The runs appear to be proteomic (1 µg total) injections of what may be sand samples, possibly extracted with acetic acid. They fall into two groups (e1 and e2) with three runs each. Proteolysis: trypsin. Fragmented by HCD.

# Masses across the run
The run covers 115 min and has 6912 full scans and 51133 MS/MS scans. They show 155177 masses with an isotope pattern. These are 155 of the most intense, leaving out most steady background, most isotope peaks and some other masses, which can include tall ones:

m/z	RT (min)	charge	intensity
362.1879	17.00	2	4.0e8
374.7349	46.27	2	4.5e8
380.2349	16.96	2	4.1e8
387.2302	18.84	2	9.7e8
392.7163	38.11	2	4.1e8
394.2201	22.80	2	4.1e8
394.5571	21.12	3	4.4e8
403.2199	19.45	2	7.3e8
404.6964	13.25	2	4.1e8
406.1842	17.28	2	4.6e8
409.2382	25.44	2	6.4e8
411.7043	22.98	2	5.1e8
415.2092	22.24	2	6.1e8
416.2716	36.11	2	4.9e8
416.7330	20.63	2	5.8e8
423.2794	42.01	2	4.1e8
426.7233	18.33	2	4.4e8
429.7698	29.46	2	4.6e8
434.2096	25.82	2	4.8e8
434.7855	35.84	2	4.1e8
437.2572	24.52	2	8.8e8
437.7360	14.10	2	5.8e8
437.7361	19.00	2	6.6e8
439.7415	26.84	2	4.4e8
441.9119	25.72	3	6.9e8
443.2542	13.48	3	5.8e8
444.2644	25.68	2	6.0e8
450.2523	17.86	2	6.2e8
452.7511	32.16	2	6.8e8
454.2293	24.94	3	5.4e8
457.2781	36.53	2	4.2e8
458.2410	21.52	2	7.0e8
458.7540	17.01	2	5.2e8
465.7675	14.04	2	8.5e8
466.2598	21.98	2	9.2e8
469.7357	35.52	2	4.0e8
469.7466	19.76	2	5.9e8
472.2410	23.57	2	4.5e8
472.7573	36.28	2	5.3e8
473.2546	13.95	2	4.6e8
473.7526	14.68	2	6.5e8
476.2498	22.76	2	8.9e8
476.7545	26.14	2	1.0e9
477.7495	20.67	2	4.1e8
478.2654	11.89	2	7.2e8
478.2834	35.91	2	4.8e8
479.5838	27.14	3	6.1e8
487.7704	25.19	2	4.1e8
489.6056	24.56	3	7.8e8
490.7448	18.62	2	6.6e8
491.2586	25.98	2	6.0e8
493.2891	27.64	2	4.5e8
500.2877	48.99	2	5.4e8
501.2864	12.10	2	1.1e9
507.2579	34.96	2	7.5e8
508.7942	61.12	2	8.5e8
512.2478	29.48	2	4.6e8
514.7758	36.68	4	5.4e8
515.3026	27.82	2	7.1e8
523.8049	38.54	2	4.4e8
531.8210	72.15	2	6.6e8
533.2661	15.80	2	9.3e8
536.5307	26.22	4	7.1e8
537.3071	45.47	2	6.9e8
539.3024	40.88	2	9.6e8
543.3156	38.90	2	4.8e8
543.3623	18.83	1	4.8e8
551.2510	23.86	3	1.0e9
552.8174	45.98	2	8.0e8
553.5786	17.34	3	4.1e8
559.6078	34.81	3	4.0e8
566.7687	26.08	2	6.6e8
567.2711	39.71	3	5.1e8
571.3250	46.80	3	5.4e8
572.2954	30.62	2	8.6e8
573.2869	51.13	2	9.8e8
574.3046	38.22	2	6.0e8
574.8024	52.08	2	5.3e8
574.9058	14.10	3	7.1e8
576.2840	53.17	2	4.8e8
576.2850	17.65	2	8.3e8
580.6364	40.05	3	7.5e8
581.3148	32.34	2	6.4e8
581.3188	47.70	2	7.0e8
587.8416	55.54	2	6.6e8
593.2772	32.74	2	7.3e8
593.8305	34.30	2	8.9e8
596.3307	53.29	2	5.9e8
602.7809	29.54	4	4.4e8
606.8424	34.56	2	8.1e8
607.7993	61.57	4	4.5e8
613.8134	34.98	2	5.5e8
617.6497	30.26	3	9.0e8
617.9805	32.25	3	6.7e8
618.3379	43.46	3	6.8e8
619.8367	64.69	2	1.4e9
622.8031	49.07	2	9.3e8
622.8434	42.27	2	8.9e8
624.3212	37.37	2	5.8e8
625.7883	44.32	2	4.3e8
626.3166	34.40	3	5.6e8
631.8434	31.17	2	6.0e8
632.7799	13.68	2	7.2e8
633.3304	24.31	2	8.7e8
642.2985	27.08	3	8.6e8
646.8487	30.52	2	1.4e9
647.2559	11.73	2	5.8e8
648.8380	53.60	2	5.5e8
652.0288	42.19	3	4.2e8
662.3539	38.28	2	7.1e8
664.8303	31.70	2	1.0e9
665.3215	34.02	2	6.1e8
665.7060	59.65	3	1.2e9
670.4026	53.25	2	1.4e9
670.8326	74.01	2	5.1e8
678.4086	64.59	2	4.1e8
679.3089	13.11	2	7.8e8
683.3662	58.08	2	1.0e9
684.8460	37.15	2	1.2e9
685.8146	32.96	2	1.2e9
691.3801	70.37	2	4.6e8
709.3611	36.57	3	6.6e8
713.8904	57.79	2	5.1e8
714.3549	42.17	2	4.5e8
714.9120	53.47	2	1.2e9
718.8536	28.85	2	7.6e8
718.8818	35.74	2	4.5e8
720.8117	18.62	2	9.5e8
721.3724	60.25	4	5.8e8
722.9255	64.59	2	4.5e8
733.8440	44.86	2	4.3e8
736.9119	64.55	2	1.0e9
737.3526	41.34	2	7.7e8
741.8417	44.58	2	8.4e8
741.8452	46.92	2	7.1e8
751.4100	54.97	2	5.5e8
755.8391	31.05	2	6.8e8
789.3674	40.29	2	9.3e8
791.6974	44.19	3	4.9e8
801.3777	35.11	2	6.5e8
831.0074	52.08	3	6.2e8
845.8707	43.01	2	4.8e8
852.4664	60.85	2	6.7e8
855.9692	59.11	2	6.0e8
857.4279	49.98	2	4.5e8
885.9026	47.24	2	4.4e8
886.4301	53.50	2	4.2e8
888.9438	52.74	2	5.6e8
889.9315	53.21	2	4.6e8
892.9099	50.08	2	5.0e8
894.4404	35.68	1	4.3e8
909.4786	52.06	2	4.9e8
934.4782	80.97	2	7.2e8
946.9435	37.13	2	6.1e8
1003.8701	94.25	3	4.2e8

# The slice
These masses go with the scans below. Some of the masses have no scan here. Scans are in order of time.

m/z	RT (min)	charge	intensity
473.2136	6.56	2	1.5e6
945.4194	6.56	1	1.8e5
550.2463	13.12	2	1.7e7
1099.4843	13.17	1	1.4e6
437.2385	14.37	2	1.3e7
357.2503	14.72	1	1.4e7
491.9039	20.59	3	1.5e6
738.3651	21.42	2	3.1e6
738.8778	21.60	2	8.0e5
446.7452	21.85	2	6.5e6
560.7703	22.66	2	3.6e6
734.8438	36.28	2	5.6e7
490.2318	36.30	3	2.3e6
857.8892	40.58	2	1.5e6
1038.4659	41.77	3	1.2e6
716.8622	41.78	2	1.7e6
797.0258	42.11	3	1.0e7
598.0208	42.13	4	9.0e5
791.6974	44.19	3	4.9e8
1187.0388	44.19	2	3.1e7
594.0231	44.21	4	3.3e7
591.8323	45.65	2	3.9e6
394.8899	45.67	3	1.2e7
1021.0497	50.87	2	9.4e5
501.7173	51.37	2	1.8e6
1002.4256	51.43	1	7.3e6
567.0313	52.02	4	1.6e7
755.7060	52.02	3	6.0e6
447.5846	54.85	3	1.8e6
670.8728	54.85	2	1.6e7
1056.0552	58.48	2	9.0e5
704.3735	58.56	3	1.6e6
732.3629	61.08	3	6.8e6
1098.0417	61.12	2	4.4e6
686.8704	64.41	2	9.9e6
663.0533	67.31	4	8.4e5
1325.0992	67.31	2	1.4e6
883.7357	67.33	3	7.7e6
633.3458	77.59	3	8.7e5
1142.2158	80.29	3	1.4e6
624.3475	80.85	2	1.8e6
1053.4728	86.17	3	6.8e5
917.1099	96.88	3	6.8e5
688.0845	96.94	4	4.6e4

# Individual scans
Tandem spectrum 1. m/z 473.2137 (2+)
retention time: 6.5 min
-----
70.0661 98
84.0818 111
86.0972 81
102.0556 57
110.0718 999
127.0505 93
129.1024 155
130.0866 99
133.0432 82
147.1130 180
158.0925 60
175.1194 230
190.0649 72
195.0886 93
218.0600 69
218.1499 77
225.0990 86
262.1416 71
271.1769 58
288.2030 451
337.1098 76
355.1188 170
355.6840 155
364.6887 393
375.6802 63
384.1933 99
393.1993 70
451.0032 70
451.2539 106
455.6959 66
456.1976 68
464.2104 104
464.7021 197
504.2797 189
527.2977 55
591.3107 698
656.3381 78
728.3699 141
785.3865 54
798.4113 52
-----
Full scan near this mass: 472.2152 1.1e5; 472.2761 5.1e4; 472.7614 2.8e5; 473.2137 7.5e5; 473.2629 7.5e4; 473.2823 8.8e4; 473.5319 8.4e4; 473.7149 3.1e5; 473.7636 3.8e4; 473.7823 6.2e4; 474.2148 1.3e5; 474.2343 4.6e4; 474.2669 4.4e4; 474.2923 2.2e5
Best hit: C[Carbamidomethyl]GHSSELR (99%)
Interpreted peaks: 175.1194 y(1) | 288.2030 y(2) | 504.2797 y(4) | 591.3107 y(5) | 728.3699 y(6) | 364.6887 y(6)(2+) | 785.3865 y(7) | 393.1993 y(7)(2+) | 218.0600 b(2) | 355.1188 b(3) | 158.0925 y(1)-NH3 | 271.1769 y(2)-NH3 | 355.6840 y(6)-H2O(2+) | 384.1933 y(7)-H2O(2+) | 337.1098 b(3)-H2O | 133.0432 a(1) | 190.0649 a(2) | 464.2104 precursor-H2O(2+) | 464.7021 precursor-NH3(2+) | 195.0886 int(GH) | 225.0990 int(HS) | 86.0972 Imm-L/I | 102.0556 Imm-E | 110.0718 Imm-H

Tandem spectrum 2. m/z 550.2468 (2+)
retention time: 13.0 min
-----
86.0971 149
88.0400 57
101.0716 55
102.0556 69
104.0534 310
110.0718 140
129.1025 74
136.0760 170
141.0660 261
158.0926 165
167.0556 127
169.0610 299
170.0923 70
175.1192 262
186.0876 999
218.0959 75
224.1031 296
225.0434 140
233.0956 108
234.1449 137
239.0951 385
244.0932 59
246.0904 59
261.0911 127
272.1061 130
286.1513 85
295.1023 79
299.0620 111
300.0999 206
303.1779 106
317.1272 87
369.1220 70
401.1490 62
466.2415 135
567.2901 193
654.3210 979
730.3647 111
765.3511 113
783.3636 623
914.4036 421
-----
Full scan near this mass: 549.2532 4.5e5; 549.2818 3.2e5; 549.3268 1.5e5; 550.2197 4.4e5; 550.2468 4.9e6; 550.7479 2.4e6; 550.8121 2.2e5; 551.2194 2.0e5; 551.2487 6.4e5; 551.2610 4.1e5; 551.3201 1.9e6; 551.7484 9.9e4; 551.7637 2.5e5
Best hit: ANMESTYQR (99%)
Interpreted peaks: 175.1192 y(1) | 303.1779 y(2) | 466.2415 y(3) | 567.2901 y(4) | 654.3210 y(5) | 783.3636 y(6) | 914.4036 y(7) | 186.0876 b(2) | 317.1272 b(3) | 286.1513 y(2)-NH3 | 765.3511 y(6)-H2O | 169.0610 b(2)-NH3 | 300.0999 b(3)-NH3 | 158.0926 a(2) | 218.0959 int(NM-CO) | 233.0956 int(ME-CO) | 246.0904 int(NM) | 261.0911 int(ME) | 101.0716 Imm-Q | 102.0556 Imm-E | 104.0534 Imm-M | 136.0760 Imm-Y

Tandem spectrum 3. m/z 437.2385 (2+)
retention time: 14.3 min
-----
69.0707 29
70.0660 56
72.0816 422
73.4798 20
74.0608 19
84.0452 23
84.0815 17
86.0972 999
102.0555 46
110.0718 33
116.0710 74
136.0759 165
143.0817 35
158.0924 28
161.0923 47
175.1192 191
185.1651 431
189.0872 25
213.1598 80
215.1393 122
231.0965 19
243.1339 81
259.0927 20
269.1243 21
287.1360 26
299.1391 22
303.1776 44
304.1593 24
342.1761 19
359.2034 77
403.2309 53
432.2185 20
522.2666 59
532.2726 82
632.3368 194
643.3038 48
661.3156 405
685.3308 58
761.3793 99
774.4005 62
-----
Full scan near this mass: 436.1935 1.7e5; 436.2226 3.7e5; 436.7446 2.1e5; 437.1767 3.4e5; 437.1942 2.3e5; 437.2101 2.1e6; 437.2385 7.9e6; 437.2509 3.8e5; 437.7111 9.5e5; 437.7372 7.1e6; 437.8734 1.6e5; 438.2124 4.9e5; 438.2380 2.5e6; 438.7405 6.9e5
Best hit: VIEEVER (99%)
Interpreted peaks: 175.1192 y(1) | 304.1593 y(2) | 403.2309 y(3) | 532.2726 y(4) | 661.3156 y(5) | 774.4005 y(6) | 213.1598 b(2) | 158.0924 y(1)-NH3 | 287.1360 y(2)-NH3 | 643.3038 y(5)-H2O | 185.1651 a(2) | 215.1393 int(IE-CO) | 231.0965 int(EE-CO) | 243.1339 int(IE) | 259.0927 int(EE) | 72.0816 Imm-V | 84.0452 Imm-E-H2O | 86.0972 Imm-L/I | 102.0555 Imm-E

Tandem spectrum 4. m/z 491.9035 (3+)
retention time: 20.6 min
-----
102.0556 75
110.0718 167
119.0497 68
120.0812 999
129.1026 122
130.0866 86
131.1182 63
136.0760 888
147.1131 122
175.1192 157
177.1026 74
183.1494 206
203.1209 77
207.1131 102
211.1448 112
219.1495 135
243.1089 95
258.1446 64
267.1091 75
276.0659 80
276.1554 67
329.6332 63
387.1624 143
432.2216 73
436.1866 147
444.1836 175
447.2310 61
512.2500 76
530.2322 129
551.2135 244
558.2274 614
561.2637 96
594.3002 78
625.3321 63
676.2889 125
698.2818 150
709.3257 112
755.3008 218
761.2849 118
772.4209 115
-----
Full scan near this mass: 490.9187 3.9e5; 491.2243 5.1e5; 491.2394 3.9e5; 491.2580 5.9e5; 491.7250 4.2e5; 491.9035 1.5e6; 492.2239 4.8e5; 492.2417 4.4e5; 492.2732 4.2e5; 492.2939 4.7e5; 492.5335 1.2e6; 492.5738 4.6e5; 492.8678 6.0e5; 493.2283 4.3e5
Best hit: FVEHATLDEQER (90%)
Interpreted peaks: 175.1192 y(1) | 432.2216 y(3) | 561.2637 y(4) | 676.2889 y(5) | 219.1495 a(2) | 102.0556 Imm-E | 110.0718 Imm-H | 120.0812 Imm-F
Probably mixed in: RDDGNYGFDC[Carbamidomethyl]EK, 3+, precursor 492.53. Ions: 147.1131 y(1) | 276.1554 y(2) | 387.1624 b(3) | 436.1866 y(3) | 444.1836 b(4) | 551.2135 y(4) | 558.2274 b(5) | 698.2818 y(5) | 755.3008 y(6)

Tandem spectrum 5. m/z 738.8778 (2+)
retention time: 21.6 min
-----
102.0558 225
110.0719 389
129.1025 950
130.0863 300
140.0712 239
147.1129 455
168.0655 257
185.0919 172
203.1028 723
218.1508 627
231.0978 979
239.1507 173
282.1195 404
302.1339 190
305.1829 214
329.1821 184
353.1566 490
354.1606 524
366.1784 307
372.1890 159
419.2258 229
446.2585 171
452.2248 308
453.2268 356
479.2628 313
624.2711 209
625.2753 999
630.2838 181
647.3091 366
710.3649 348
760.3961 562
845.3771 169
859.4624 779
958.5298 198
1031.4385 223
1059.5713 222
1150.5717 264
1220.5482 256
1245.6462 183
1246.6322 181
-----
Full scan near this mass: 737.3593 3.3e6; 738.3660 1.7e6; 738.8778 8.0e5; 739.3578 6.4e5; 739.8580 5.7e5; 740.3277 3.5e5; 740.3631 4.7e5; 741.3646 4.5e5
Best hit: TEADTVVLNNNGTK as its M+1 isotope (99%)
Interpreted peaks: 147.1129 y(1) | 305.1829 y(3) | 419.2258 y(4) | 647.3091 y(6) | 760.3961 y(7) | 859.4624 y(8) | 958.5298 y(9) | 1059.5713 y(10) | 1245.6462 y(12) | 231.0978 b(2) | 302.1339 b(3) | 129.1025 y(1)-H2O | 130.0863 y(1)-NH3 | 630.2838 y(6)-NH3 | 372.1890 y(7)-NH3(2+) | 203.1028 a(2) | 102.0558 Imm-E

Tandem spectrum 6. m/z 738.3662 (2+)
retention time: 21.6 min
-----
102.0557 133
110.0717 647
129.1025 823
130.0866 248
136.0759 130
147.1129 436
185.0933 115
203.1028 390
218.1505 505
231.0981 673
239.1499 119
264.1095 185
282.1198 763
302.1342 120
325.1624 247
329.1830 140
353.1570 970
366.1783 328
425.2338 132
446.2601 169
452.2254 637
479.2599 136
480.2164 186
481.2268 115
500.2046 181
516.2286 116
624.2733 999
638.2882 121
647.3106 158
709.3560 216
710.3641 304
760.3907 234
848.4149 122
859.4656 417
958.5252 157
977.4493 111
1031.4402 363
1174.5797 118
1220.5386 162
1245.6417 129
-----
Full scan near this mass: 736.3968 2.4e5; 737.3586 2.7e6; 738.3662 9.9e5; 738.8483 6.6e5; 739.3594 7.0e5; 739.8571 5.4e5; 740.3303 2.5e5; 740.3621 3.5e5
Best hit: TEADTVVLNNNGTK (90%)
Interpreted peaks: 147.1129 y(1) | 647.3106 y(6) | 760.3907 y(7) | 859.4656 y(8) | 958.5252 y(9) | 1245.6417 y(12) | 231.0981 b(2) | 302.1342 b(3) | 129.1025 y(1)-H2O | 130.0866 y(1)-NH3 | 500.2046 b(5)-H2O | 203.1028 a(2) | 102.0557 Imm-E

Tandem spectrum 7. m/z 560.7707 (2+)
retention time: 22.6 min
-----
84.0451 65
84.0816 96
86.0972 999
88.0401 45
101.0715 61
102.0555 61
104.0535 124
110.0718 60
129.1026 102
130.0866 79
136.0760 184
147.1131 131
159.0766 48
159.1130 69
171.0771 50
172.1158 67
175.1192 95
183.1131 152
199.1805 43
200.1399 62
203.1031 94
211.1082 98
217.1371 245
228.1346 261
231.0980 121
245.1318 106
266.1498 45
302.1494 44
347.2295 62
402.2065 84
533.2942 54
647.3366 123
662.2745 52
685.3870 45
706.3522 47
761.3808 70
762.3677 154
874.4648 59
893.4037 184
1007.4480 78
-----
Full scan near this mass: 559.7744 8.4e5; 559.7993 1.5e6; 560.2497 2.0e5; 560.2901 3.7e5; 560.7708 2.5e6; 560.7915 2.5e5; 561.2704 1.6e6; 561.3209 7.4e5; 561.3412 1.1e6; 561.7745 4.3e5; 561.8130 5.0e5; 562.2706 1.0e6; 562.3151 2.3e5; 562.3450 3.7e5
Best hit: LNMDNGESLK (99%)
Interpreted peaks: 147.1131 y(1) | 347.2295 y(3) | 533.2942 y(5) | 647.3366 y(6) | 762.3677 y(7) | 893.4037 y(8) | 1007.4480 y(9) | 228.1346 b(2) | 129.1026 y(1)-H2O | 130.0866 y(1)-NH3 | 211.1082 b(2)-NH3 | 200.1399 a(2) | 84.0451 Imm-E-H2O | 84.0816 Imm-K-NH3 | 86.0972 Imm-L/I | 88.0401 Imm-D | 102.0555 Imm-E | 104.0535 Imm-M

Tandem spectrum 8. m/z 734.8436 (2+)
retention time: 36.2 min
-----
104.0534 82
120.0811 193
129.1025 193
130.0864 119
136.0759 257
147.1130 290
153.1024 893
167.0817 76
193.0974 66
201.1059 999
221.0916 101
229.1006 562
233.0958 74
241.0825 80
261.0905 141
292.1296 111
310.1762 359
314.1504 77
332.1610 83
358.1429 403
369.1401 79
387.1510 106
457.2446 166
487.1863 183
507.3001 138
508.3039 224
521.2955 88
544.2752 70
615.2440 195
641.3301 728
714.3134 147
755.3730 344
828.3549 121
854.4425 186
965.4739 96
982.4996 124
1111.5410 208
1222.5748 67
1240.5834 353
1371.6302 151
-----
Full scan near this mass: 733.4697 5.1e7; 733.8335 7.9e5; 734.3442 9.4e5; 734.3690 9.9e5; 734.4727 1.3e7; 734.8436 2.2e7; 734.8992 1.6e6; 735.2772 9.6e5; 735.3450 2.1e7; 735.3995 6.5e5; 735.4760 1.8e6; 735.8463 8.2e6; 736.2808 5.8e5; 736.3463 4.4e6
Best hit: PMEEQVNPSFYK (99%)
Interpreted peaks: 147.1130 y(1) | 310.1762 y(2) | 457.2446 y(3) | 544.2752 y(4) | 641.3301 y(5) | 755.3730 y(6) | 854.4425 y(7) | 982.4996 y(8) | 1111.5410 y(9) | 1240.5834 y(10) | 1371.6302 y(11) | 229.1006 b(2) | 358.1429 b(3) | 487.1863 b(4) | 615.2440 b(5) | 714.3134 b(6) | 828.3549 b(7) | 129.1025 y(1)-H2O | 130.0864 y(1)-NH3 | 965.4739 y(8)-NH3 | 1222.5748 y(10)-H2O | 201.1059 a(2) | 233.0958 int(ME-CO) | 261.0905 int(ME) | 314.1504 int(PSF-H2O) | 332.1610 int(PSF) | 369.1401 int(EEQ-H2O) | 387.1510 int(EEQ) | 104.0534 Imm-M | 120.0811 Imm-F | 136.0759 Imm-Y

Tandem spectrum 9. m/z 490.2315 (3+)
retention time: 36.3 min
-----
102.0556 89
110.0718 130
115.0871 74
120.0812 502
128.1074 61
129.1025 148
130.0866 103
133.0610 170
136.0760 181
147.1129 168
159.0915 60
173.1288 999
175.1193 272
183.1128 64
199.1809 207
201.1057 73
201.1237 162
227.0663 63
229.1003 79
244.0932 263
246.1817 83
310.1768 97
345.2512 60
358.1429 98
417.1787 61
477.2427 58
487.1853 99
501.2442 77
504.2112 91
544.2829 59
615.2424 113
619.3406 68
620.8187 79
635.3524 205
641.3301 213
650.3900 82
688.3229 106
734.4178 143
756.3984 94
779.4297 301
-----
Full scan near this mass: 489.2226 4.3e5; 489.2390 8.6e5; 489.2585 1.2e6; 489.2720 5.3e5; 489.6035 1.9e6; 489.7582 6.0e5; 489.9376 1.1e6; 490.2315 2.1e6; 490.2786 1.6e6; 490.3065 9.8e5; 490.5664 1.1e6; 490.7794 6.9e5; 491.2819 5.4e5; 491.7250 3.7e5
The same neutral mass as scan 8, at another charge and at about the same time. Recurring here: that scan's b(2), b(3), b(4), b(5), y(1), y(2) and y(5).
Best hit: PMEEQVNPSFYK (99%)
Interpreted peaks: 147.1129 y(1) | 310.1768 y(2) | 641.3301 y(5) | 229.1003 b(2) | 358.1429 b(3) | 487.1853 b(4) | 615.2424 b(5) | 129.1025 y(1)-H2O | 130.0866 y(1)-NH3 | 201.1057 a(2) | 102.0556 Imm-E | 120.0812 Imm-F | 136.0760 Imm-Y

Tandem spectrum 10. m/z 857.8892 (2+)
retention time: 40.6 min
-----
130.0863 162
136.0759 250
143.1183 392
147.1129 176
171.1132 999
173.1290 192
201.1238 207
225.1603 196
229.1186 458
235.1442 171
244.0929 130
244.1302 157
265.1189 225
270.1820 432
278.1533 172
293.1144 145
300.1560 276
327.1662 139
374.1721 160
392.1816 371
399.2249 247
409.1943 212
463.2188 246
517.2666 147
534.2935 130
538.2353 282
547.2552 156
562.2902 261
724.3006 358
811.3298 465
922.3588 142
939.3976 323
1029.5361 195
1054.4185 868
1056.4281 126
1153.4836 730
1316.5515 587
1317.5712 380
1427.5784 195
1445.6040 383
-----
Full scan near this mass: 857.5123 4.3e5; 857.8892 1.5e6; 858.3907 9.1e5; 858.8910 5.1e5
Best hit: VAVEYVDQSGEEMMK (99%)
Interpreted peaks: 147.1129 y(1) | 278.1533 y(2) | 409.1943 y(3) | 538.2353 y(4) | 724.3006 y(6) | 811.3298 y(7) | 939.3976 y(8) | 1054.4185 y(9) | 1153.4836 y(10) | 1316.5515 y(11) | 1445.6040 y(12) | 171.1132 b(2) | 270.1820 b(3) | 399.2249 b(4) | 562.2902 b(5) | 130.0863 y(1)-NH3 | 922.3588 y(8)-NH3 | 1427.5784 y(12)-H2O | 143.1183 a(2) | 534.2935 a(5) | 201.1238 int(VE-CO) | 229.1186 int(VE) | 244.0929 int(DQ) | 265.1189 int(EY-CO) | 293.1144 int(EY) | 300.1560 int(AVE) | 374.1721 int(VEY-H2O) | 392.1816 int(VEY) | 463.2188 int(AVEY) | 136.0759 Imm-Y

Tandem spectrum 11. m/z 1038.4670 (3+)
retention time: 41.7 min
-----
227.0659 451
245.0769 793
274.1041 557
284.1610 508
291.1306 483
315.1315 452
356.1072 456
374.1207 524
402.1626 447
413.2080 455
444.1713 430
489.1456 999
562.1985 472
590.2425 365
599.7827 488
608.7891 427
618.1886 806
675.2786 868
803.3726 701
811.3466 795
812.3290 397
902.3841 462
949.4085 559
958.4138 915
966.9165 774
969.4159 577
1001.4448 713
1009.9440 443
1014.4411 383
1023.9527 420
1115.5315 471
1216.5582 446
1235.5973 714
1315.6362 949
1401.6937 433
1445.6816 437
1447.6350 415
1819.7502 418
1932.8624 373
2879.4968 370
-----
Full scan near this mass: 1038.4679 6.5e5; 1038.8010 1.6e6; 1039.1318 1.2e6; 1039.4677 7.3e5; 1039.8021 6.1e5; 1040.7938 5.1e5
Best hit: ISTEEDKPTNTVEDEDEIVASTSGSSTSNA (90%)
Interpreted peaks: 291.1306 y(3) | 811.3466 y(9) | 969.4159 y(11) | 675.2786 b(6) | 803.3726 b(7) | 1115.5315 b(10) | 1216.5582 b(11) | 608.7891 b(11)(2+) | 1315.6362 b(12) | 902.3841 b(16)(2+) | 966.9165 b(17)(2+) | 274.1041 y(3)-NH3 | 284.1610 b(3)-H2O | 413.2080 b(4)-H2O | 599.7827 b(11)-H2O(2+) | 958.4138 b(17)-NH3(2+) | 1014.4411 b(18)-H2O(2+) | 227.0659 int(ED-H2O) | 245.0769 int(ED) | 356.1072 int(EED-H2O) | 374.1207 int(EED) | 489.1456 int(EDED)

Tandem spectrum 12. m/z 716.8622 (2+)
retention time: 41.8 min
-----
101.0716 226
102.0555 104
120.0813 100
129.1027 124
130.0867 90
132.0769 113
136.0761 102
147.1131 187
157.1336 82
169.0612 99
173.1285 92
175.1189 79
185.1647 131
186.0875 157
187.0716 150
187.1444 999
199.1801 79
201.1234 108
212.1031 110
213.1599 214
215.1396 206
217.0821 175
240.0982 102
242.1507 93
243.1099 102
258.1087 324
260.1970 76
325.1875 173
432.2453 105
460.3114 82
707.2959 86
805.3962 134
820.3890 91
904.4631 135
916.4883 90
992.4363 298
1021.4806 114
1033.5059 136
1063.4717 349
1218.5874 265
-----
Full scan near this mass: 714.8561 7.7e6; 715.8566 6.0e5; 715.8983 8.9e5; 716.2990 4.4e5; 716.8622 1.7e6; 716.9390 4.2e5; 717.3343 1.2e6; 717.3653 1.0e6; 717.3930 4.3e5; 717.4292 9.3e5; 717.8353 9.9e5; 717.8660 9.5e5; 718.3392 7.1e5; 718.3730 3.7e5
Best hit: TIGQEVDDDSLLK (99%)
Interpreted peaks: 147.1131 y(1) | 260.1970 y(2) | 460.3114 y(4) | 805.3962 y(7) | 904.4631 y(8) | 1033.5059 y(9) | 1218.5874 y(11) | 215.1396 b(2) | 129.1027 y(1)-H2O | 130.0867 y(1)-NH3 | 187.1444 a(2) | 101.0716 Imm-Q | 102.0555 Imm-E
Probably mixed in: EGAIAGDLC[Carbamidomethyl]DLGDK, 2+, precursor 717.33. Ions: 187.0716 b(2) | 258.1087 b(3) | 432.2453 y(4) | 820.3890 y(7) | 992.4363 y(9) | 1063.4717 y(10)

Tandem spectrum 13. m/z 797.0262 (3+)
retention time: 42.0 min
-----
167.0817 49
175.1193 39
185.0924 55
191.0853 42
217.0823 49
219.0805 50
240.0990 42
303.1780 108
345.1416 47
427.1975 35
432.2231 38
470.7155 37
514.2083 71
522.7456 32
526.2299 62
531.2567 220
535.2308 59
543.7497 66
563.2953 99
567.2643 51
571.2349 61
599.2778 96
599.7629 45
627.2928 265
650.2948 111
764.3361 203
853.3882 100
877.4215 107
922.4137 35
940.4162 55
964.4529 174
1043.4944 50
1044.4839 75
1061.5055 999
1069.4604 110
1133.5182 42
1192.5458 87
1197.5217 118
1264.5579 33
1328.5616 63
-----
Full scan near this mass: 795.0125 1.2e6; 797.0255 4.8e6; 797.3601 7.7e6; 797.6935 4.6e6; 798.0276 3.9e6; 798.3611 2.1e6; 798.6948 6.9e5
Best hit: M[Oxidation]AASHLPESEQMPSLNSMEQR (99%)
Interpreted peaks: 175.1193 y(1) | 303.1780 y(2) | 432.2231 y(3) | 650.2948 y(5) | 764.3361 y(6) | 877.4215 y(7) | 964.4529 y(8) | 1061.5055 y(9) | 531.2567 y(9)(2+) | 1192.5458 y(10) | 219.0805 b(2) | 514.2083 b(5) | 627.2928 b(6) | 853.3882 b(8) | 427.1975 b(8)(2+) | 940.4162 b(9) | 470.7155 b(9)(2+) | 1069.4604 b(10) | 535.2308 b(10)(2+) | 1197.5217 b(11) | 1328.5616 b(12) | 1043.4944 y(9)-H2O | 1044.4839 y(9)-NH3 | 522.7456 y(9)-NH3(2+) | 563.2953 b(6)-CH4SO | 922.4137 b(9)-H2O | 526.2299 b(10)-H2O(2+) | 1133.5182 b(11)-CH4SO | 1264.5579 b(12)-CH4SO | 191.0853 a(2) | 167.0817 int(PS-H2O) | 185.0924 int(PS) | 217.0823 int(ES) | 345.1416 int(SEQ) | 571.2349 int(PESEQ)

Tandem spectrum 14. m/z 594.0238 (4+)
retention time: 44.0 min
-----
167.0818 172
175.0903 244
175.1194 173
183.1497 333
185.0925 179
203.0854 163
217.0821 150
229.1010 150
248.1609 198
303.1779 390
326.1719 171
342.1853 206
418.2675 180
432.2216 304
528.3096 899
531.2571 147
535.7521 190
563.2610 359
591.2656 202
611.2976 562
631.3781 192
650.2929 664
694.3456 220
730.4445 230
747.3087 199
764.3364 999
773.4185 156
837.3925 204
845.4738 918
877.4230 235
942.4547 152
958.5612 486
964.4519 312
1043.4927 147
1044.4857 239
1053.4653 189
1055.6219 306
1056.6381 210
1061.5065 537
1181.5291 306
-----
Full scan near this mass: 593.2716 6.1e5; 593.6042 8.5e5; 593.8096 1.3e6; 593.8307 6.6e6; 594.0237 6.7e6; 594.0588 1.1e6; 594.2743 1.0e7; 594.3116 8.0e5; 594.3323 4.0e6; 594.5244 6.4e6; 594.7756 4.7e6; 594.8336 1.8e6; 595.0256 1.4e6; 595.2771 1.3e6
Against scan 13, this peptide measures about 15.99 Da lighter. The peaks in common include scan 13's y(2), y(3), y(5), y(6), y(7), y(8), y(9) and y(9)(2+). Moved by the same mass: scan 13's b(2) to 203.0854, b(6) to 611.2976, b(8) to 837.3925, b(10) to 1053.4653, b(11) to 1181.5291.
Best hit: MAASHLPESEQMPSLNSMEQR (99%)
Interpreted peaks: 175.1194 y(1) | 303.1779 y(2) | 432.2216 y(3) | 563.2610 y(4) | 650.2929 y(5) | 764.3364 y(6) | 877.4230 y(7) | 964.4519 y(8) | 1061.5065 y(9) | 531.2571 y(9)(2+) | 203.0854 b(2) | 611.2976 b(6) | 837.3925 b(8) | 1053.4653 b(10) | 1181.5291 b(11) | 591.2656 b(11)(2+) | 747.3087 y(6)-NH3 | 1043.4927 y(9)-H2O | 1044.4857 y(9)-NH3 | 175.0903 a(2) | 167.0818 int(PS-H2O) | 185.0925 int(PS) | 217.0821 int(ES) | 229.1010 int(MP)

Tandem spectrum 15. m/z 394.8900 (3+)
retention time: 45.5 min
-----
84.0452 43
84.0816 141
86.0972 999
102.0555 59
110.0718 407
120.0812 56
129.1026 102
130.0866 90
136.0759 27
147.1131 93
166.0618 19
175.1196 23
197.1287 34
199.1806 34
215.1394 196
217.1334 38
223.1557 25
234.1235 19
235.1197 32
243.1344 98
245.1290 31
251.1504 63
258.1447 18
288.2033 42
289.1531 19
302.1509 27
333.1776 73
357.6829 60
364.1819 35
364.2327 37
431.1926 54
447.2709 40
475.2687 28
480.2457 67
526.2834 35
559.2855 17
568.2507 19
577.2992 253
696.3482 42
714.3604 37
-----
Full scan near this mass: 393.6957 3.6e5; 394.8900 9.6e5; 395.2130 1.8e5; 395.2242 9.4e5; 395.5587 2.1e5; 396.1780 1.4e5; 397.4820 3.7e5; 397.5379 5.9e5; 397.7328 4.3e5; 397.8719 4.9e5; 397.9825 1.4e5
Best hit: IELLHPFGEK (99%)
Interpreted peaks: 147.1131 y(1) | 333.1776 y(3) | 480.2457 y(4) | 577.2992 y(5) | 289.1531 y(5)(2+) | 714.3604 y(6) | 357.6829 y(6)(2+) | 243.1344 b(2) | 129.1026 y(1)-H2O | 130.0866 y(1)-NH3 | 258.1447 y(2)-H2O | 559.2855 y(5)-H2O | 696.3482 y(6)-H2O | 526.2834 y(9)-H2O(2+) | 215.1394 a(2) | 217.1334 int(PF-CO) | 223.1557 int(LH-CO) | 235.1197 int(HP) | 245.1290 int(PF) | 251.1504 int(LH) | 302.1509 int(PFG) | 364.2327 int(LLH) | 431.1926 int(PFGE) | 84.0452 Imm-E-H2O | 84.0816 Imm-K-NH3 | 86.0972 Imm-L/I | 102.0555 Imm-E | 110.0718 Imm-H | 120.0812 Imm-F

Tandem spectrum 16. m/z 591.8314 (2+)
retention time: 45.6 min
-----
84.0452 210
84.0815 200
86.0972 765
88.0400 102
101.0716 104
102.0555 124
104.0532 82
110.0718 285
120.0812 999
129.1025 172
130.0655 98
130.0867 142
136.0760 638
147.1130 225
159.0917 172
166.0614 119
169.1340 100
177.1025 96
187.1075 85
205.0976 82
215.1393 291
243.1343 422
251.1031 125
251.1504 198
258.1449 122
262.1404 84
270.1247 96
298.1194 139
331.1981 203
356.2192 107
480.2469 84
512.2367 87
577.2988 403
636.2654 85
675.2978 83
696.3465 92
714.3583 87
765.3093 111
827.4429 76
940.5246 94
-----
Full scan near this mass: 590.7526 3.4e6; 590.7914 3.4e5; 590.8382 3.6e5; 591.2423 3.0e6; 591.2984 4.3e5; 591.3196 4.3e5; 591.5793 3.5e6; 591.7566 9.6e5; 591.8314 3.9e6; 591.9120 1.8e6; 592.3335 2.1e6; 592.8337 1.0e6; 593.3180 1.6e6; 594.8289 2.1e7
Same neutral mass as scan 15, at another charge and at about the same time. Shared peaks include that scan's b(2), y(1), y(4), y(5) and y(6).
Best hit: IELLHPFGEK (99%)
Interpreted peaks: 147.1130 y(1) | 480.2469 y(4) | 577.2988 y(5) | 714.3583 y(6) | 827.4429 y(7) | 940.5246 y(8) | 243.1343 b(2) | 356.2192 b(3) | 129.1025 y(1)-H2O | 130.0867 y(1)-NH3 | 258.1449 y(2)-H2O | 696.3465 y(6)-H2O | 215.1393 a(2) | 177.1025 int(FG-CO) | 205.0976 int(FG) | 251.1504 int(LH) | 84.0452 Imm-E-H2O | 84.0815 Imm-K-NH3 | 86.0972 Imm-L/I | 102.0555 Imm-E | 110.0718 Imm-H | 120.0812 Imm-F

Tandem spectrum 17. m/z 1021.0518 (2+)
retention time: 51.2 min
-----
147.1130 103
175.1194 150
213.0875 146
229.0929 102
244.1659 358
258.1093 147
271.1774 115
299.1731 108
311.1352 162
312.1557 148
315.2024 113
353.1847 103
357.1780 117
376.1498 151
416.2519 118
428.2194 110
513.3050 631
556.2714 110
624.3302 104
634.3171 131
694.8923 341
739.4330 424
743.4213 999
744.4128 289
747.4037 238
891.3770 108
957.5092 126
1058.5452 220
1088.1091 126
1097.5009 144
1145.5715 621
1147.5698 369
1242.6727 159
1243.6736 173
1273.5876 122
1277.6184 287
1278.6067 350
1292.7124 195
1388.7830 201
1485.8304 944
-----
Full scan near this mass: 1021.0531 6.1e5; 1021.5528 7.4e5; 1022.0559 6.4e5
Best hit: VEQAGAPPPVNEIPVDIAPK (90%)
Interpreted peaks: 147.1130 y(1) | 244.1659 y(2) | 315.2024 y(3) | 739.4330 y(7) | 1388.7830 y(13) | 694.8923 y(13)(2+) | 1485.8304 y(14) | 743.4213 y(14)(2+) | 357.1780 b(3) | 428.2194 b(4) | 556.2714 b(6) | 312.1557 int(PVD) | 634.3171 int(PPPVNE)

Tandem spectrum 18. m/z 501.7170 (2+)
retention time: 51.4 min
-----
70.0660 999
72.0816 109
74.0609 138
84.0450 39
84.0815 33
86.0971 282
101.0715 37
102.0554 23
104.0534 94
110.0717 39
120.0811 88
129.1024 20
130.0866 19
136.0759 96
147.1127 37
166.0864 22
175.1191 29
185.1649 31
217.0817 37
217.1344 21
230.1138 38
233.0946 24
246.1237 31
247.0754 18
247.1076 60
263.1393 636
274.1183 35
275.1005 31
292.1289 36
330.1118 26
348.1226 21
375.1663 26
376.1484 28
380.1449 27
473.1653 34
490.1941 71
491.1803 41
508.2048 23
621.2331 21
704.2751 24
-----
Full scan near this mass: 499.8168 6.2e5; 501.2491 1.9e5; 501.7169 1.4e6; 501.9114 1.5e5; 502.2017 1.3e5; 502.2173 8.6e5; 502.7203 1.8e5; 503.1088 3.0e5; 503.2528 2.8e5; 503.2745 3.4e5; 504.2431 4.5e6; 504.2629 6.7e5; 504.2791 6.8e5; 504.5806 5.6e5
Best hit: QYTDMTPF (98%)
Interpreted peaks: 166.0864 y(1) | 263.1393 y(2) | 292.1289 b(2) | 508.2048 b(4) | 274.1183 b(2)-H2O | 275.1005 b(2)-NH3 | 375.1663 b(3)-H2O | 376.1484 b(3)-NH3 | 490.1941 b(4)-H2O | 491.1803 b(4)-NH3 | 621.2331 b(5)-H2O | 101.0715 a(1) | 217.0817 int(TD) | 233.0946 int(MT) | 247.0754 int(DM) | 330.1118 int(TDM-H2O) | 348.1226 int(TDM) | 380.1449 int(YTD) | 70.0660 Imm-P | 74.0609 Imm-T | 84.0450 Imm-Q-NH3 | 104.0534 Imm-M | 120.0811 Imm-F | 136.0759 Imm-Y

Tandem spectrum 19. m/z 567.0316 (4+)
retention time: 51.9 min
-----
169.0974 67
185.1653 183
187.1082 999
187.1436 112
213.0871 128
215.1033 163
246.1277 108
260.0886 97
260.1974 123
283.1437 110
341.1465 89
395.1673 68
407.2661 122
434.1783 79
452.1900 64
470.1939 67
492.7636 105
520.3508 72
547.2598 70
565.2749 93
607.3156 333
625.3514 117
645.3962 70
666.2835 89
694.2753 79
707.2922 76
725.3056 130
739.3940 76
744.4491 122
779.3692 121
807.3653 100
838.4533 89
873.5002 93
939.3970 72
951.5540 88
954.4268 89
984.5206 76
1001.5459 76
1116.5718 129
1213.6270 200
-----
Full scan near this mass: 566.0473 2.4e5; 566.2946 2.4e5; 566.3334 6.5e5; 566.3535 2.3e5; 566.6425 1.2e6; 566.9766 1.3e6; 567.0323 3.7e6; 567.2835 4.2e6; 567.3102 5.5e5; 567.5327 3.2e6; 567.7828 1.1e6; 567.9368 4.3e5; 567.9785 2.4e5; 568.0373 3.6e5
Best hit: DVEQHGIC[Carbamidomethyl]LPDQESHLFLK (99%)
Interpreted peaks: 260.1974 y(2) | 407.2661 y(3) | 520.3508 y(4) | 744.4491 y(6) | 1001.5459 y(8) | 1116.5718 y(9) | 1213.6270 y(10) | 607.3156 y(10)(2+) | 215.1033 b(2) | 666.2835 b(6) | 779.3692 b(7) | 939.3970 b(8) | 984.5206 y(8)-NH3 | 492.7636 y(8)-NH3(2+) | 187.1082 a(2) | 213.0871 int(PD) | 341.1465 int(PDQ) | 395.1673 int(EQH) | 452.1900 int(EQHG)

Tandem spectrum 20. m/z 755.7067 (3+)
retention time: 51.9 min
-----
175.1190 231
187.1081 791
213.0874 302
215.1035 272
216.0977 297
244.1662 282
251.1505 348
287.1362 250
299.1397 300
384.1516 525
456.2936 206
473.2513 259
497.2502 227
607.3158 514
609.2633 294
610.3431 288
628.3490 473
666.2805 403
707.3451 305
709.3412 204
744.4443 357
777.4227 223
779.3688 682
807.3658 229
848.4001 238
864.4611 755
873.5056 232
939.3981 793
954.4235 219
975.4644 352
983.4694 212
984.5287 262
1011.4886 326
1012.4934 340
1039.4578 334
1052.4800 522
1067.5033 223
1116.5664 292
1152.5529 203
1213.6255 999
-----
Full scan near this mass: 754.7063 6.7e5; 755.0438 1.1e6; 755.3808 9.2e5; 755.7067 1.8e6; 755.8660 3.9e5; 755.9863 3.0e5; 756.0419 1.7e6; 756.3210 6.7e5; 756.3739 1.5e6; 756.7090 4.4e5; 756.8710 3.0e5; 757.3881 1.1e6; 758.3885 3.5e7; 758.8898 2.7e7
The same neutral mass as scan 19, at another charge and at about the same time. Shared peaks include scan 19's b(2), b(6), b(7), b(8), y(6), y(9), y(10) and y(10)(2+).
Best hit: DVEQHGIC[Carbamidomethyl]LPDQESHLFLK (90%)
Interpreted peaks: 744.4443 y(6) | 1116.5664 y(9) | 1213.6255 y(10) | 607.3158 y(10)(2+) | 215.1035 b(2) | 609.2633 b(5) | 666.2805 b(6) | 779.3688 b(7) | 939.3981 b(8) | 1052.4800 b(9) | 984.5287 y(8)-NH3 | 187.1081 a(2) | 213.0874 int(PD) | 251.1505 int(HL)

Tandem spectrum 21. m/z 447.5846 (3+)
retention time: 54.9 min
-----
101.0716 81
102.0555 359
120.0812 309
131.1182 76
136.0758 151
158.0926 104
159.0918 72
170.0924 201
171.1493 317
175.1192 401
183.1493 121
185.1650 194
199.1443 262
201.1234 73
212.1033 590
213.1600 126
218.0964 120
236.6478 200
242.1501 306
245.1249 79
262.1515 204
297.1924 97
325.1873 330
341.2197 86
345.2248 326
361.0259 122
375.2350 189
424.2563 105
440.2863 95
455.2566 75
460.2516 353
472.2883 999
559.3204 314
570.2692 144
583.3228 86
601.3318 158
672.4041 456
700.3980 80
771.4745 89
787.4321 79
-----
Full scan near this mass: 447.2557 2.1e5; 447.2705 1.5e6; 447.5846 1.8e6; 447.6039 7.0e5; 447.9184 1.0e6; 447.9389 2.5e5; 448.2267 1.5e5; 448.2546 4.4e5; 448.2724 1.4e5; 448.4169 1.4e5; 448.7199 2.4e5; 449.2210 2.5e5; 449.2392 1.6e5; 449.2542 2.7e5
Best hit: NMPNIVLVDAVR (99%)
Interpreted peaks: 175.1192 y(1) | 345.2248 y(3) | 460.2516 y(4) | 559.3204 y(5) | 672.4041 y(6) | 771.4745 y(7) | 570.2692 b(5) | 158.0926 y(1)-NH3 | 218.0964 a(2) | 325.1873 int(PNI) | 424.2563 int(PNIV)
Probably mixed in: VVLQLSVEPLSR, 3+, precursor 447.27. Ions: 199.1443 b(2) | 262.1515 y(2) | 375.2350 y(3) | 440.2863 b(4) | 472.2883 y(4) | 601.3318 y(5) | 700.3980 y(6) | 787.4321 y(7)

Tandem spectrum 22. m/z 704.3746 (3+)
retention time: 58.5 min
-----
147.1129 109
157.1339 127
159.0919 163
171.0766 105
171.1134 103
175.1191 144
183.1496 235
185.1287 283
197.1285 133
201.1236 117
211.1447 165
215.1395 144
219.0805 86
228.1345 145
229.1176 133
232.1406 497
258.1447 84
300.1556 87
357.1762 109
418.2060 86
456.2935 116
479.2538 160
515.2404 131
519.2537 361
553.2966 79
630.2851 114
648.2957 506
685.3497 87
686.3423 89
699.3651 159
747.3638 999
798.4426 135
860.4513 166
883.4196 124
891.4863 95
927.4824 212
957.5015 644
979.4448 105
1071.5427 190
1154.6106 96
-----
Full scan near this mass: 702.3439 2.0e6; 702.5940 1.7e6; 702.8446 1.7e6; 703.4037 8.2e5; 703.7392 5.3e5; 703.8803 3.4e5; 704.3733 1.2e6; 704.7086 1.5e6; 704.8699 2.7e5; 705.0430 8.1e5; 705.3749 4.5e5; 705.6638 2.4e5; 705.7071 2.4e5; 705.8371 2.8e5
Best hit: IAVDATQVEINPLVETADGR (99%)
Interpreted peaks: 175.1191 y(1) | 232.1406 y(2) | 418.2060 y(4) | 519.2537 y(5) | 648.2957 y(6) | 747.3638 y(7) | 860.4513 y(8) | 957.5015 y(9) | 479.2538 y(9)(2+) | 1071.5427 y(10) | 185.1287 b(2) | 699.3651 b(7) | 798.4426 b(8) | 927.4824 b(9) | 1154.6106 b(11) | 630.2851 y(6)-H2O | 553.2966 b(6)-H2O | 157.1339 a(2) | 171.1134 int(AV) | 183.1496 int(PL-CO) | 201.1236 int(VE-CO) | 211.1447 int(PL) | 228.1345 int(QV) | 229.1176 int(VE) | 357.1762 int(QVE)

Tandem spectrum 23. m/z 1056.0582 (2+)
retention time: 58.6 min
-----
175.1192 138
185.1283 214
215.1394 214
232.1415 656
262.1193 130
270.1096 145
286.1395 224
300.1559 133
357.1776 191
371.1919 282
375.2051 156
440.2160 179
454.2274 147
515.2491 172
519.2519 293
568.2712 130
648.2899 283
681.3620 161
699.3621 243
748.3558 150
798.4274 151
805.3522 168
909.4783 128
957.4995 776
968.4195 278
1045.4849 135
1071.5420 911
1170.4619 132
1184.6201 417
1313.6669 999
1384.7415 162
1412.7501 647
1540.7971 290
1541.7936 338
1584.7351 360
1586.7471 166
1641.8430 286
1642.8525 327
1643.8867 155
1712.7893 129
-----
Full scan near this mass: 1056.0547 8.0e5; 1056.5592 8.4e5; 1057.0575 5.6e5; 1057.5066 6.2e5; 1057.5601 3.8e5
The same neutral mass as scan 22, in a different charge state and at about the same time. The peaks in common include scan 22's b(7), b(8), y(1), y(2), y(5), y(6), y(9) and y(10).
Best hit: IAVDATQVEINPLVETADGR (99%)
Interpreted peaks: 175.1192 y(1) | 232.1415 y(2) | 519.2519 y(5) | 648.2899 y(6) | 957.4995 y(9) | 1071.5420 y(10) | 1184.6201 y(11) | 1313.6669 y(12) | 1412.7501 y(13) | 1540.7971 y(14) | 1641.8430 y(15) | 185.1283 b(2) | 699.3621 b(7) | 798.4274 b(8) | 681.3620 b(7)-H2O | 286.1395 int(AVD) | 357.1776 int(QVE) | 454.2274 int(EINP) | 1541.7936 y(14) isotope | 1642.8525 y(15) isotope

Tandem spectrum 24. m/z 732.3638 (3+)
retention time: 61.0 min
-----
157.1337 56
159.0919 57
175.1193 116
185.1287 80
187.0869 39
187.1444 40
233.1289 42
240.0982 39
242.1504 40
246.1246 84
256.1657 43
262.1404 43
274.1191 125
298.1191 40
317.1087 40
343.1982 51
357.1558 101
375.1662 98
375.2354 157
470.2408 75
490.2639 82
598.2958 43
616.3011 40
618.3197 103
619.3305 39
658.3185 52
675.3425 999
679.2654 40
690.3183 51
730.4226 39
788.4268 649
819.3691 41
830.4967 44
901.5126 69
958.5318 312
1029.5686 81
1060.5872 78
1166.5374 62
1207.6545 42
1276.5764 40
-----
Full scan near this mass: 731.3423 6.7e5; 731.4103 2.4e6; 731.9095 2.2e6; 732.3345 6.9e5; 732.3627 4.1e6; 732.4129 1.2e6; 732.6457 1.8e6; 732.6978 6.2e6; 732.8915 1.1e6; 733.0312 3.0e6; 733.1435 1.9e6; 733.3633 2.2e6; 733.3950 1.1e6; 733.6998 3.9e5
Best hit: SWTIQYGSGDAAGILGQDTVR (99%)
Interpreted peaks: 175.1193 y(1) | 375.2354 y(3) | 490.2639 y(4) | 618.3197 y(5) | 675.3425 y(6) | 788.4268 y(7) | 901.5126 y(8) | 958.5318 y(9) | 1029.5686 y(10) | 274.1191 b(2) | 375.1662 b(3) | 658.3185 y(6)-NH3 | 357.1558 b(3)-H2O | 470.2408 b(4)-H2O | 598.2958 b(5)-H2O | 819.3691 b(7)-NH3 | 246.1246 a(2) | 242.1504 int(IQ) | 317.1087 int(GSGD) | 343.1982 int(TIQ) | 159.0919 Imm-W

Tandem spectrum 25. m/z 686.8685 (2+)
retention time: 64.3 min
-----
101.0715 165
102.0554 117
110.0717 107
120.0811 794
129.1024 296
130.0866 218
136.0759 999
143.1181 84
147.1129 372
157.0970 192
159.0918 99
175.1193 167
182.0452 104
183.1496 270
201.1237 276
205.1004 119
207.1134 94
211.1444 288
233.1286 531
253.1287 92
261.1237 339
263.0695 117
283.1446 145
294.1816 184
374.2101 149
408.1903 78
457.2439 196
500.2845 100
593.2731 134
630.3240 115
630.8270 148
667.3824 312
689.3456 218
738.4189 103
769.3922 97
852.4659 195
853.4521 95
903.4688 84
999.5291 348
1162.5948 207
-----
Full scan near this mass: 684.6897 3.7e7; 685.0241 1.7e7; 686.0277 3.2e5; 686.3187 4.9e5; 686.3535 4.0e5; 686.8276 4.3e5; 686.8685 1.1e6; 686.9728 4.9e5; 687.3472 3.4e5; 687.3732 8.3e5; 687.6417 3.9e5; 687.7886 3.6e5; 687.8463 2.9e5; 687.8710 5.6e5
Best hit: IPYFNAPIYFK (99%)
Interpreted peaks: 147.1129 y(1) | 294.1816 y(2) | 457.2439 y(3) | 667.3824 y(5) | 738.4189 y(6) | 852.4659 y(7) | 999.5291 y(8) | 1162.5948 y(9) | 630.3240 y(10)(2+) | 211.1444 b(2) | 374.2101 b(3) | 129.1024 y(1)-H2O | 130.0866 y(1)-NH3 | 183.1496 a(2) | 233.1286 int(PY-CO) | 261.1237 int(PY) | 408.1903 int(PYF) | 593.2731 int(PYFNA) | 120.0811 Imm-F | 136.0759 Imm-Y | 630.8270 y(10)(2+) isotope

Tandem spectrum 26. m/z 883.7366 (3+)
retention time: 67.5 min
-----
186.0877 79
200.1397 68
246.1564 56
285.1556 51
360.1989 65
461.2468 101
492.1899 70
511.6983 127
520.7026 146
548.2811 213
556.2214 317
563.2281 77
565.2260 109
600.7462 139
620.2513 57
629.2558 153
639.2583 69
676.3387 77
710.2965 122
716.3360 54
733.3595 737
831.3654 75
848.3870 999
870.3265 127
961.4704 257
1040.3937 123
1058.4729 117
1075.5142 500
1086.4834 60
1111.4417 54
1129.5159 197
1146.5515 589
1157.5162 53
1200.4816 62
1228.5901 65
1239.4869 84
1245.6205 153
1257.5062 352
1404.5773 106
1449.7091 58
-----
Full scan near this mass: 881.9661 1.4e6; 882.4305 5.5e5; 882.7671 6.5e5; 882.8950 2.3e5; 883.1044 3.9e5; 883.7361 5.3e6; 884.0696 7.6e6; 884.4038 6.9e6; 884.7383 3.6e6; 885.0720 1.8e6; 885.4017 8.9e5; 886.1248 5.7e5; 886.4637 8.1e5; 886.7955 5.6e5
Best hit: FPSC[Carbamidomethyl]FAC[Carbamidomethyl]STAAGFVANIDGQSTNAR (98%)
Interpreted peaks: 246.1564 y(2) | 360.1989 y(3) | 461.2468 y(4) | 548.2811 y(5) | 676.3387 y(6) | 733.3595 y(7) | 848.3870 y(8) | 961.4704 y(9) | 1075.5142 y(10) | 1146.5515 y(11) | 1245.6205 y(12) | 1449.7091 y(14) | 492.1899 b(4) | 639.2583 b(5) | 710.2965 b(6) | 870.3265 b(7) | 1200.4816 b(11) | 1257.5062 b(12) | 1404.5773 b(13) | 716.3360 y(7)-NH3 | 831.3654 y(8)-NH3 | 1129.5159 y(11)-NH3 | 1228.5901 y(12)-NH3 | 1040.3937 b(9)-H2O | 1111.4417 b(10)-H2O | 1239.4869 b(12)-H2O | 186.0877 int(AN) | 285.1556 int(VAN) | 563.2281 int(PSC[Carbamidomethyl]FA)

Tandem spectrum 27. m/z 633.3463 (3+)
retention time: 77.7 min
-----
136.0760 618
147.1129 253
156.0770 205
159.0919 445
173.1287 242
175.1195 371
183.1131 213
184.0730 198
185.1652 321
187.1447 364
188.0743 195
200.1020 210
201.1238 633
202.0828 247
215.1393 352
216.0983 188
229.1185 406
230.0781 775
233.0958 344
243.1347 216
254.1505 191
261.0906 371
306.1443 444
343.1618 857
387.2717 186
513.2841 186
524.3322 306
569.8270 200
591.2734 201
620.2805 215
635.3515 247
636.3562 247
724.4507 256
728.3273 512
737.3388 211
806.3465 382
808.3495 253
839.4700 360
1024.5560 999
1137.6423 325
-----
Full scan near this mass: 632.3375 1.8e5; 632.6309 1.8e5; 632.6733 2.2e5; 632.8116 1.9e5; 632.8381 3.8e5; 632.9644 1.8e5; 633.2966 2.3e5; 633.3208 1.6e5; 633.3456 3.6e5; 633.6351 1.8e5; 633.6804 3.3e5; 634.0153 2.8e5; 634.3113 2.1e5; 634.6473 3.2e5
Best hit: NDLISAFLGQDSIHVLR (99%)
Interpreted peaks: 175.1195 y(1) | 387.2717 y(3) | 524.3322 y(4) | 724.4507 y(6) | 839.4700 y(7) | 1024.5560 y(9) | 1137.6423 y(10) | 230.0781 b(2) | 343.1618 b(3) | 202.0828 a(2) | 306.1443 int(SAF)

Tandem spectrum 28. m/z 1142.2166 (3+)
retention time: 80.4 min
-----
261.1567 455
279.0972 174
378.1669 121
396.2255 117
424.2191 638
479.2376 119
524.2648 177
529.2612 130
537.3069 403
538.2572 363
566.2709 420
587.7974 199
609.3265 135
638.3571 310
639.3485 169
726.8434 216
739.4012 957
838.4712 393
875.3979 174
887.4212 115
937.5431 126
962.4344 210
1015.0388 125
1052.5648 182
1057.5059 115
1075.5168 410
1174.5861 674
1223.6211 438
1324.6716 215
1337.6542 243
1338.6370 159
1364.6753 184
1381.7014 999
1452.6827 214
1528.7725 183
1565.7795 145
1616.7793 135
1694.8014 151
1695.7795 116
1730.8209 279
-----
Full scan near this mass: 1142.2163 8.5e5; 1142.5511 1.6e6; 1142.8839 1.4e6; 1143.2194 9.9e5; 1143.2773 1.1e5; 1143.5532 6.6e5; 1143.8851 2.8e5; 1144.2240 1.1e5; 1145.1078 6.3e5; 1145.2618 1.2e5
Best hit: GQGVHSPPDSLVYDLEDSFGTGNDVVTTLYNK (99%)
Interpreted peaks: 261.1567 y(2) | 424.2191 y(3) | 537.3069 y(4) | 638.3571 y(5) | 739.4012 y(6) | 838.4712 y(7) | 937.5431 y(8) | 1052.5648 y(9) | 1223.6211 y(11) | 1324.6716 y(12) | 1381.7014 y(13) | 1528.7725 y(14) | 1730.8209 y(16) | 479.2376 b(5) | 566.2709 b(6) | 875.3979 b(9) | 962.4344 b(10) | 1075.5168 b(11) | 538.2572 b(11)(2+) | 1174.5861 b(12) | 587.7974 b(12)(2+) | 1337.6542 b(13) | 1452.6827 b(14) | 726.8434 b(14)(2+) | 1565.7795 b(15) | 1694.8014 b(16) | 1364.6753 y(13)-NH3 | 1057.5059 b(11)-H2O | 529.2612 b(11)-H2O(2+) | 279.0972 int(YD) | 378.1669 int(VYD) | 609.3265 int(PPDSLV)

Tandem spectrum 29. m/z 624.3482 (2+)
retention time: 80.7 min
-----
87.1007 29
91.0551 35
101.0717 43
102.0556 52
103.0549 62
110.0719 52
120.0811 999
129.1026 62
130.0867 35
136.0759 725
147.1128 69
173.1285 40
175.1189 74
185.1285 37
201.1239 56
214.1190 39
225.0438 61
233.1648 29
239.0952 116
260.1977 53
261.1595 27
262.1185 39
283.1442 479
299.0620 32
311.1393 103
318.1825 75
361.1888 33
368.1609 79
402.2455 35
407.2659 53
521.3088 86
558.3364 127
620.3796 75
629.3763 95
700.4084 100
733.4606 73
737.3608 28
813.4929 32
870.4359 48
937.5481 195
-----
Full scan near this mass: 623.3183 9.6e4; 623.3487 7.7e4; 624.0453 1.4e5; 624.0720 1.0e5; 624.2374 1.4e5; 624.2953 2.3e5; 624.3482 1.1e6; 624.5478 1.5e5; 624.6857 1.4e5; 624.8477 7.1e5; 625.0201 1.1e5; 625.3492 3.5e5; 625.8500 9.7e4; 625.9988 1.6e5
Best hit: FYGFLVNFLK (99%)
Interpreted peaks: 147.1128 y(1) | 260.1977 y(2) | 407.2659 y(3) | 521.3088 y(4) | 620.3796 y(5) | 733.4606 y(6) | 937.5481 y(8) | 311.1393 b(2) | 368.1609 b(3) | 129.1026 y(1)-H2O | 130.0867 y(1)-NH3 | 283.1442 a(2) | 214.1190 int(VN) | 233.1648 int(FL-CO) | 261.1595 int(FL) | 262.1185 int(NF) | 318.1825 int(GFL) | 361.1888 int(VNF) | 120.0811 Imm-F | 136.0759 Imm-Y

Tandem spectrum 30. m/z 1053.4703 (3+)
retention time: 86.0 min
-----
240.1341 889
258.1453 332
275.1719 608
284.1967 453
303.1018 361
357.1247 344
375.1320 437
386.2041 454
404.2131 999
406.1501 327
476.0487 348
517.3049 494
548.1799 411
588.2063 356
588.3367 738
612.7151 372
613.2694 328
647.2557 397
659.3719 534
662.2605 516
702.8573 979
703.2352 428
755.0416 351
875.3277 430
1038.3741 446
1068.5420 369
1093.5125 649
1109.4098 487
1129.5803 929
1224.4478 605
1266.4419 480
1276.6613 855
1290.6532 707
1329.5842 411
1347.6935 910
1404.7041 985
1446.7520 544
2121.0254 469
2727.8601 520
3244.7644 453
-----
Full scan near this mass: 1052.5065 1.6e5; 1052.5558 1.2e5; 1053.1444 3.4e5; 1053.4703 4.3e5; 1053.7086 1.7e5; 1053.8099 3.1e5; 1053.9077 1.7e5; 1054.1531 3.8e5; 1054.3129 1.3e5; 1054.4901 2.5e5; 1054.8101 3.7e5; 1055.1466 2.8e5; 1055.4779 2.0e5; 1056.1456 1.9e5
Best hit: no reliable match

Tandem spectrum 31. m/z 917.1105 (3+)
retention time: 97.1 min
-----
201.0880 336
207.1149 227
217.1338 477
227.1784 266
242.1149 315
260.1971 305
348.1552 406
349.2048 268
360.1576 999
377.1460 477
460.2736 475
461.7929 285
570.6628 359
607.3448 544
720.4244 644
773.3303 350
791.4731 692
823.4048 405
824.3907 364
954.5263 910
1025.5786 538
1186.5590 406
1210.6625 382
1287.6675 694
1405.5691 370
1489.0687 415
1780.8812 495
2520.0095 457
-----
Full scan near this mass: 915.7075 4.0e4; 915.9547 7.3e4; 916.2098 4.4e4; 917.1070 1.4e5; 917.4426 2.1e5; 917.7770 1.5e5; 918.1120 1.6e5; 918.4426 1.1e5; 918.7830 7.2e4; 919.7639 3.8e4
Best hit: AENFDLAITEPFDTC[Carbamidomethyl]AYALFEAIK (90%)
Interpreted peaks: 260.1971 y(2) | 460.2736 y(4) | 607.3448 y(5) | 720.4244 y(6) | 791.4731 y(7) | 954.5263 y(8) | 1025.5786 y(9) | 823.4048 y(14)(2+) | 201.0880 b(2) | 348.1552 int(FEA) | 360.1576 int(PFD) | 377.1460 int(NFD)

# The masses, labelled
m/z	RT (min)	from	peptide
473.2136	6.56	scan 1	C[Carbamidomethyl]GHSSELR
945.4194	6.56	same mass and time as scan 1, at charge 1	C[Carbamidomethyl]GHSSELR
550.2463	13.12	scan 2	ANMESTYQR
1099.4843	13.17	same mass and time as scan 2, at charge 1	ANMESTYQR
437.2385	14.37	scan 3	VIEEVER
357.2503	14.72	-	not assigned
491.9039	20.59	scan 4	FVEHATLDEQER
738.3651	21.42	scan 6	TEADTVVLNNNGTK
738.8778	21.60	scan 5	TEADTVVLNNNGTK as its M+1 isotope
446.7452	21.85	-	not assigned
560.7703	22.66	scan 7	LNMDNGESLK
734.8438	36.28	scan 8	PMEEQVNPSFYK
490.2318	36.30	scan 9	PMEEQVNPSFYK
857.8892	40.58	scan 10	VAVEYVDQSGEEMMK
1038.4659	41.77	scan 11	ISTEEDKPTNTVEDEDEIVASTSGSSTSNA
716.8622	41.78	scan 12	TIGQEVDDDSLLK
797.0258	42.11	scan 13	M[Oxidation]AASHLPESEQMPSLNSMEQR
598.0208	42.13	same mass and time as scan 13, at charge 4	M[Oxidation]AASHLPESEQMPSLNSMEQR
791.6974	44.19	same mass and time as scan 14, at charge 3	MAASHLPESEQMPSLNSMEQR
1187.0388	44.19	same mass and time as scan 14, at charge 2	MAASHLPESEQMPSLNSMEQR
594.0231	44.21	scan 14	MAASHLPESEQMPSLNSMEQR
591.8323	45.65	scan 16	IELLHPFGEK
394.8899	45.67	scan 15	IELLHPFGEK
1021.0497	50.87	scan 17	VEQAGAPPPVNEIPVDIAPK
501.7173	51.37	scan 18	QYTDMTPF
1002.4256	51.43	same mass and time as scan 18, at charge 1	QYTDMTPF
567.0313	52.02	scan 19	DVEQHGIC[Carbamidomethyl]LPDQESHLFLK
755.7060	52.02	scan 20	DVEQHGIC[Carbamidomethyl]LPDQESHLFLK
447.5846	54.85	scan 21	NMPNIVLVDAVR
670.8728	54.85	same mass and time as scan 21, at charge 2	NMPNIVLVDAVR
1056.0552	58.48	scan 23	IAVDATQVEINPLVETADGR
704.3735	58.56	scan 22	IAVDATQVEINPLVETADGR
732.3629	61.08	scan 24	SWTIQYGSGDAAGILGQDTVR
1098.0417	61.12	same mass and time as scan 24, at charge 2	SWTIQYGSGDAAGILGQDTVR
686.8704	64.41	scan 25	IPYFNAPIYFK
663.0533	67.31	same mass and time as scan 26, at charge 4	FPSC[Carbamidomethyl]FAC[Carbamidomethyl]STAAGFVANIDGQSTNAR
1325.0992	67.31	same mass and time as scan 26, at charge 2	FPSC[Carbamidomethyl]FAC[Carbamidomethyl]STAAGFVANIDGQSTNAR
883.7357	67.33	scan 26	FPSC[Carbamidomethyl]FAC[Carbamidomethyl]STAAGFVANIDGQSTNAR
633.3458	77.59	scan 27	NDLISAFLGQDSIHVLR
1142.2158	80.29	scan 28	GQGVHSPPDSLVYDLEDSFGTGNDVVTTLYNK
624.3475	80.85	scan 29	FYGFLVNFLK
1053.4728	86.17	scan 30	not assigned
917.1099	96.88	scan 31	AENFDLAITEPFDTC[Carbamidomethyl]AYALFEAIK
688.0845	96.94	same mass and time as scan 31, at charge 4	AENFDLAITEPFDTC[Carbamidomethyl]AYALFEAIK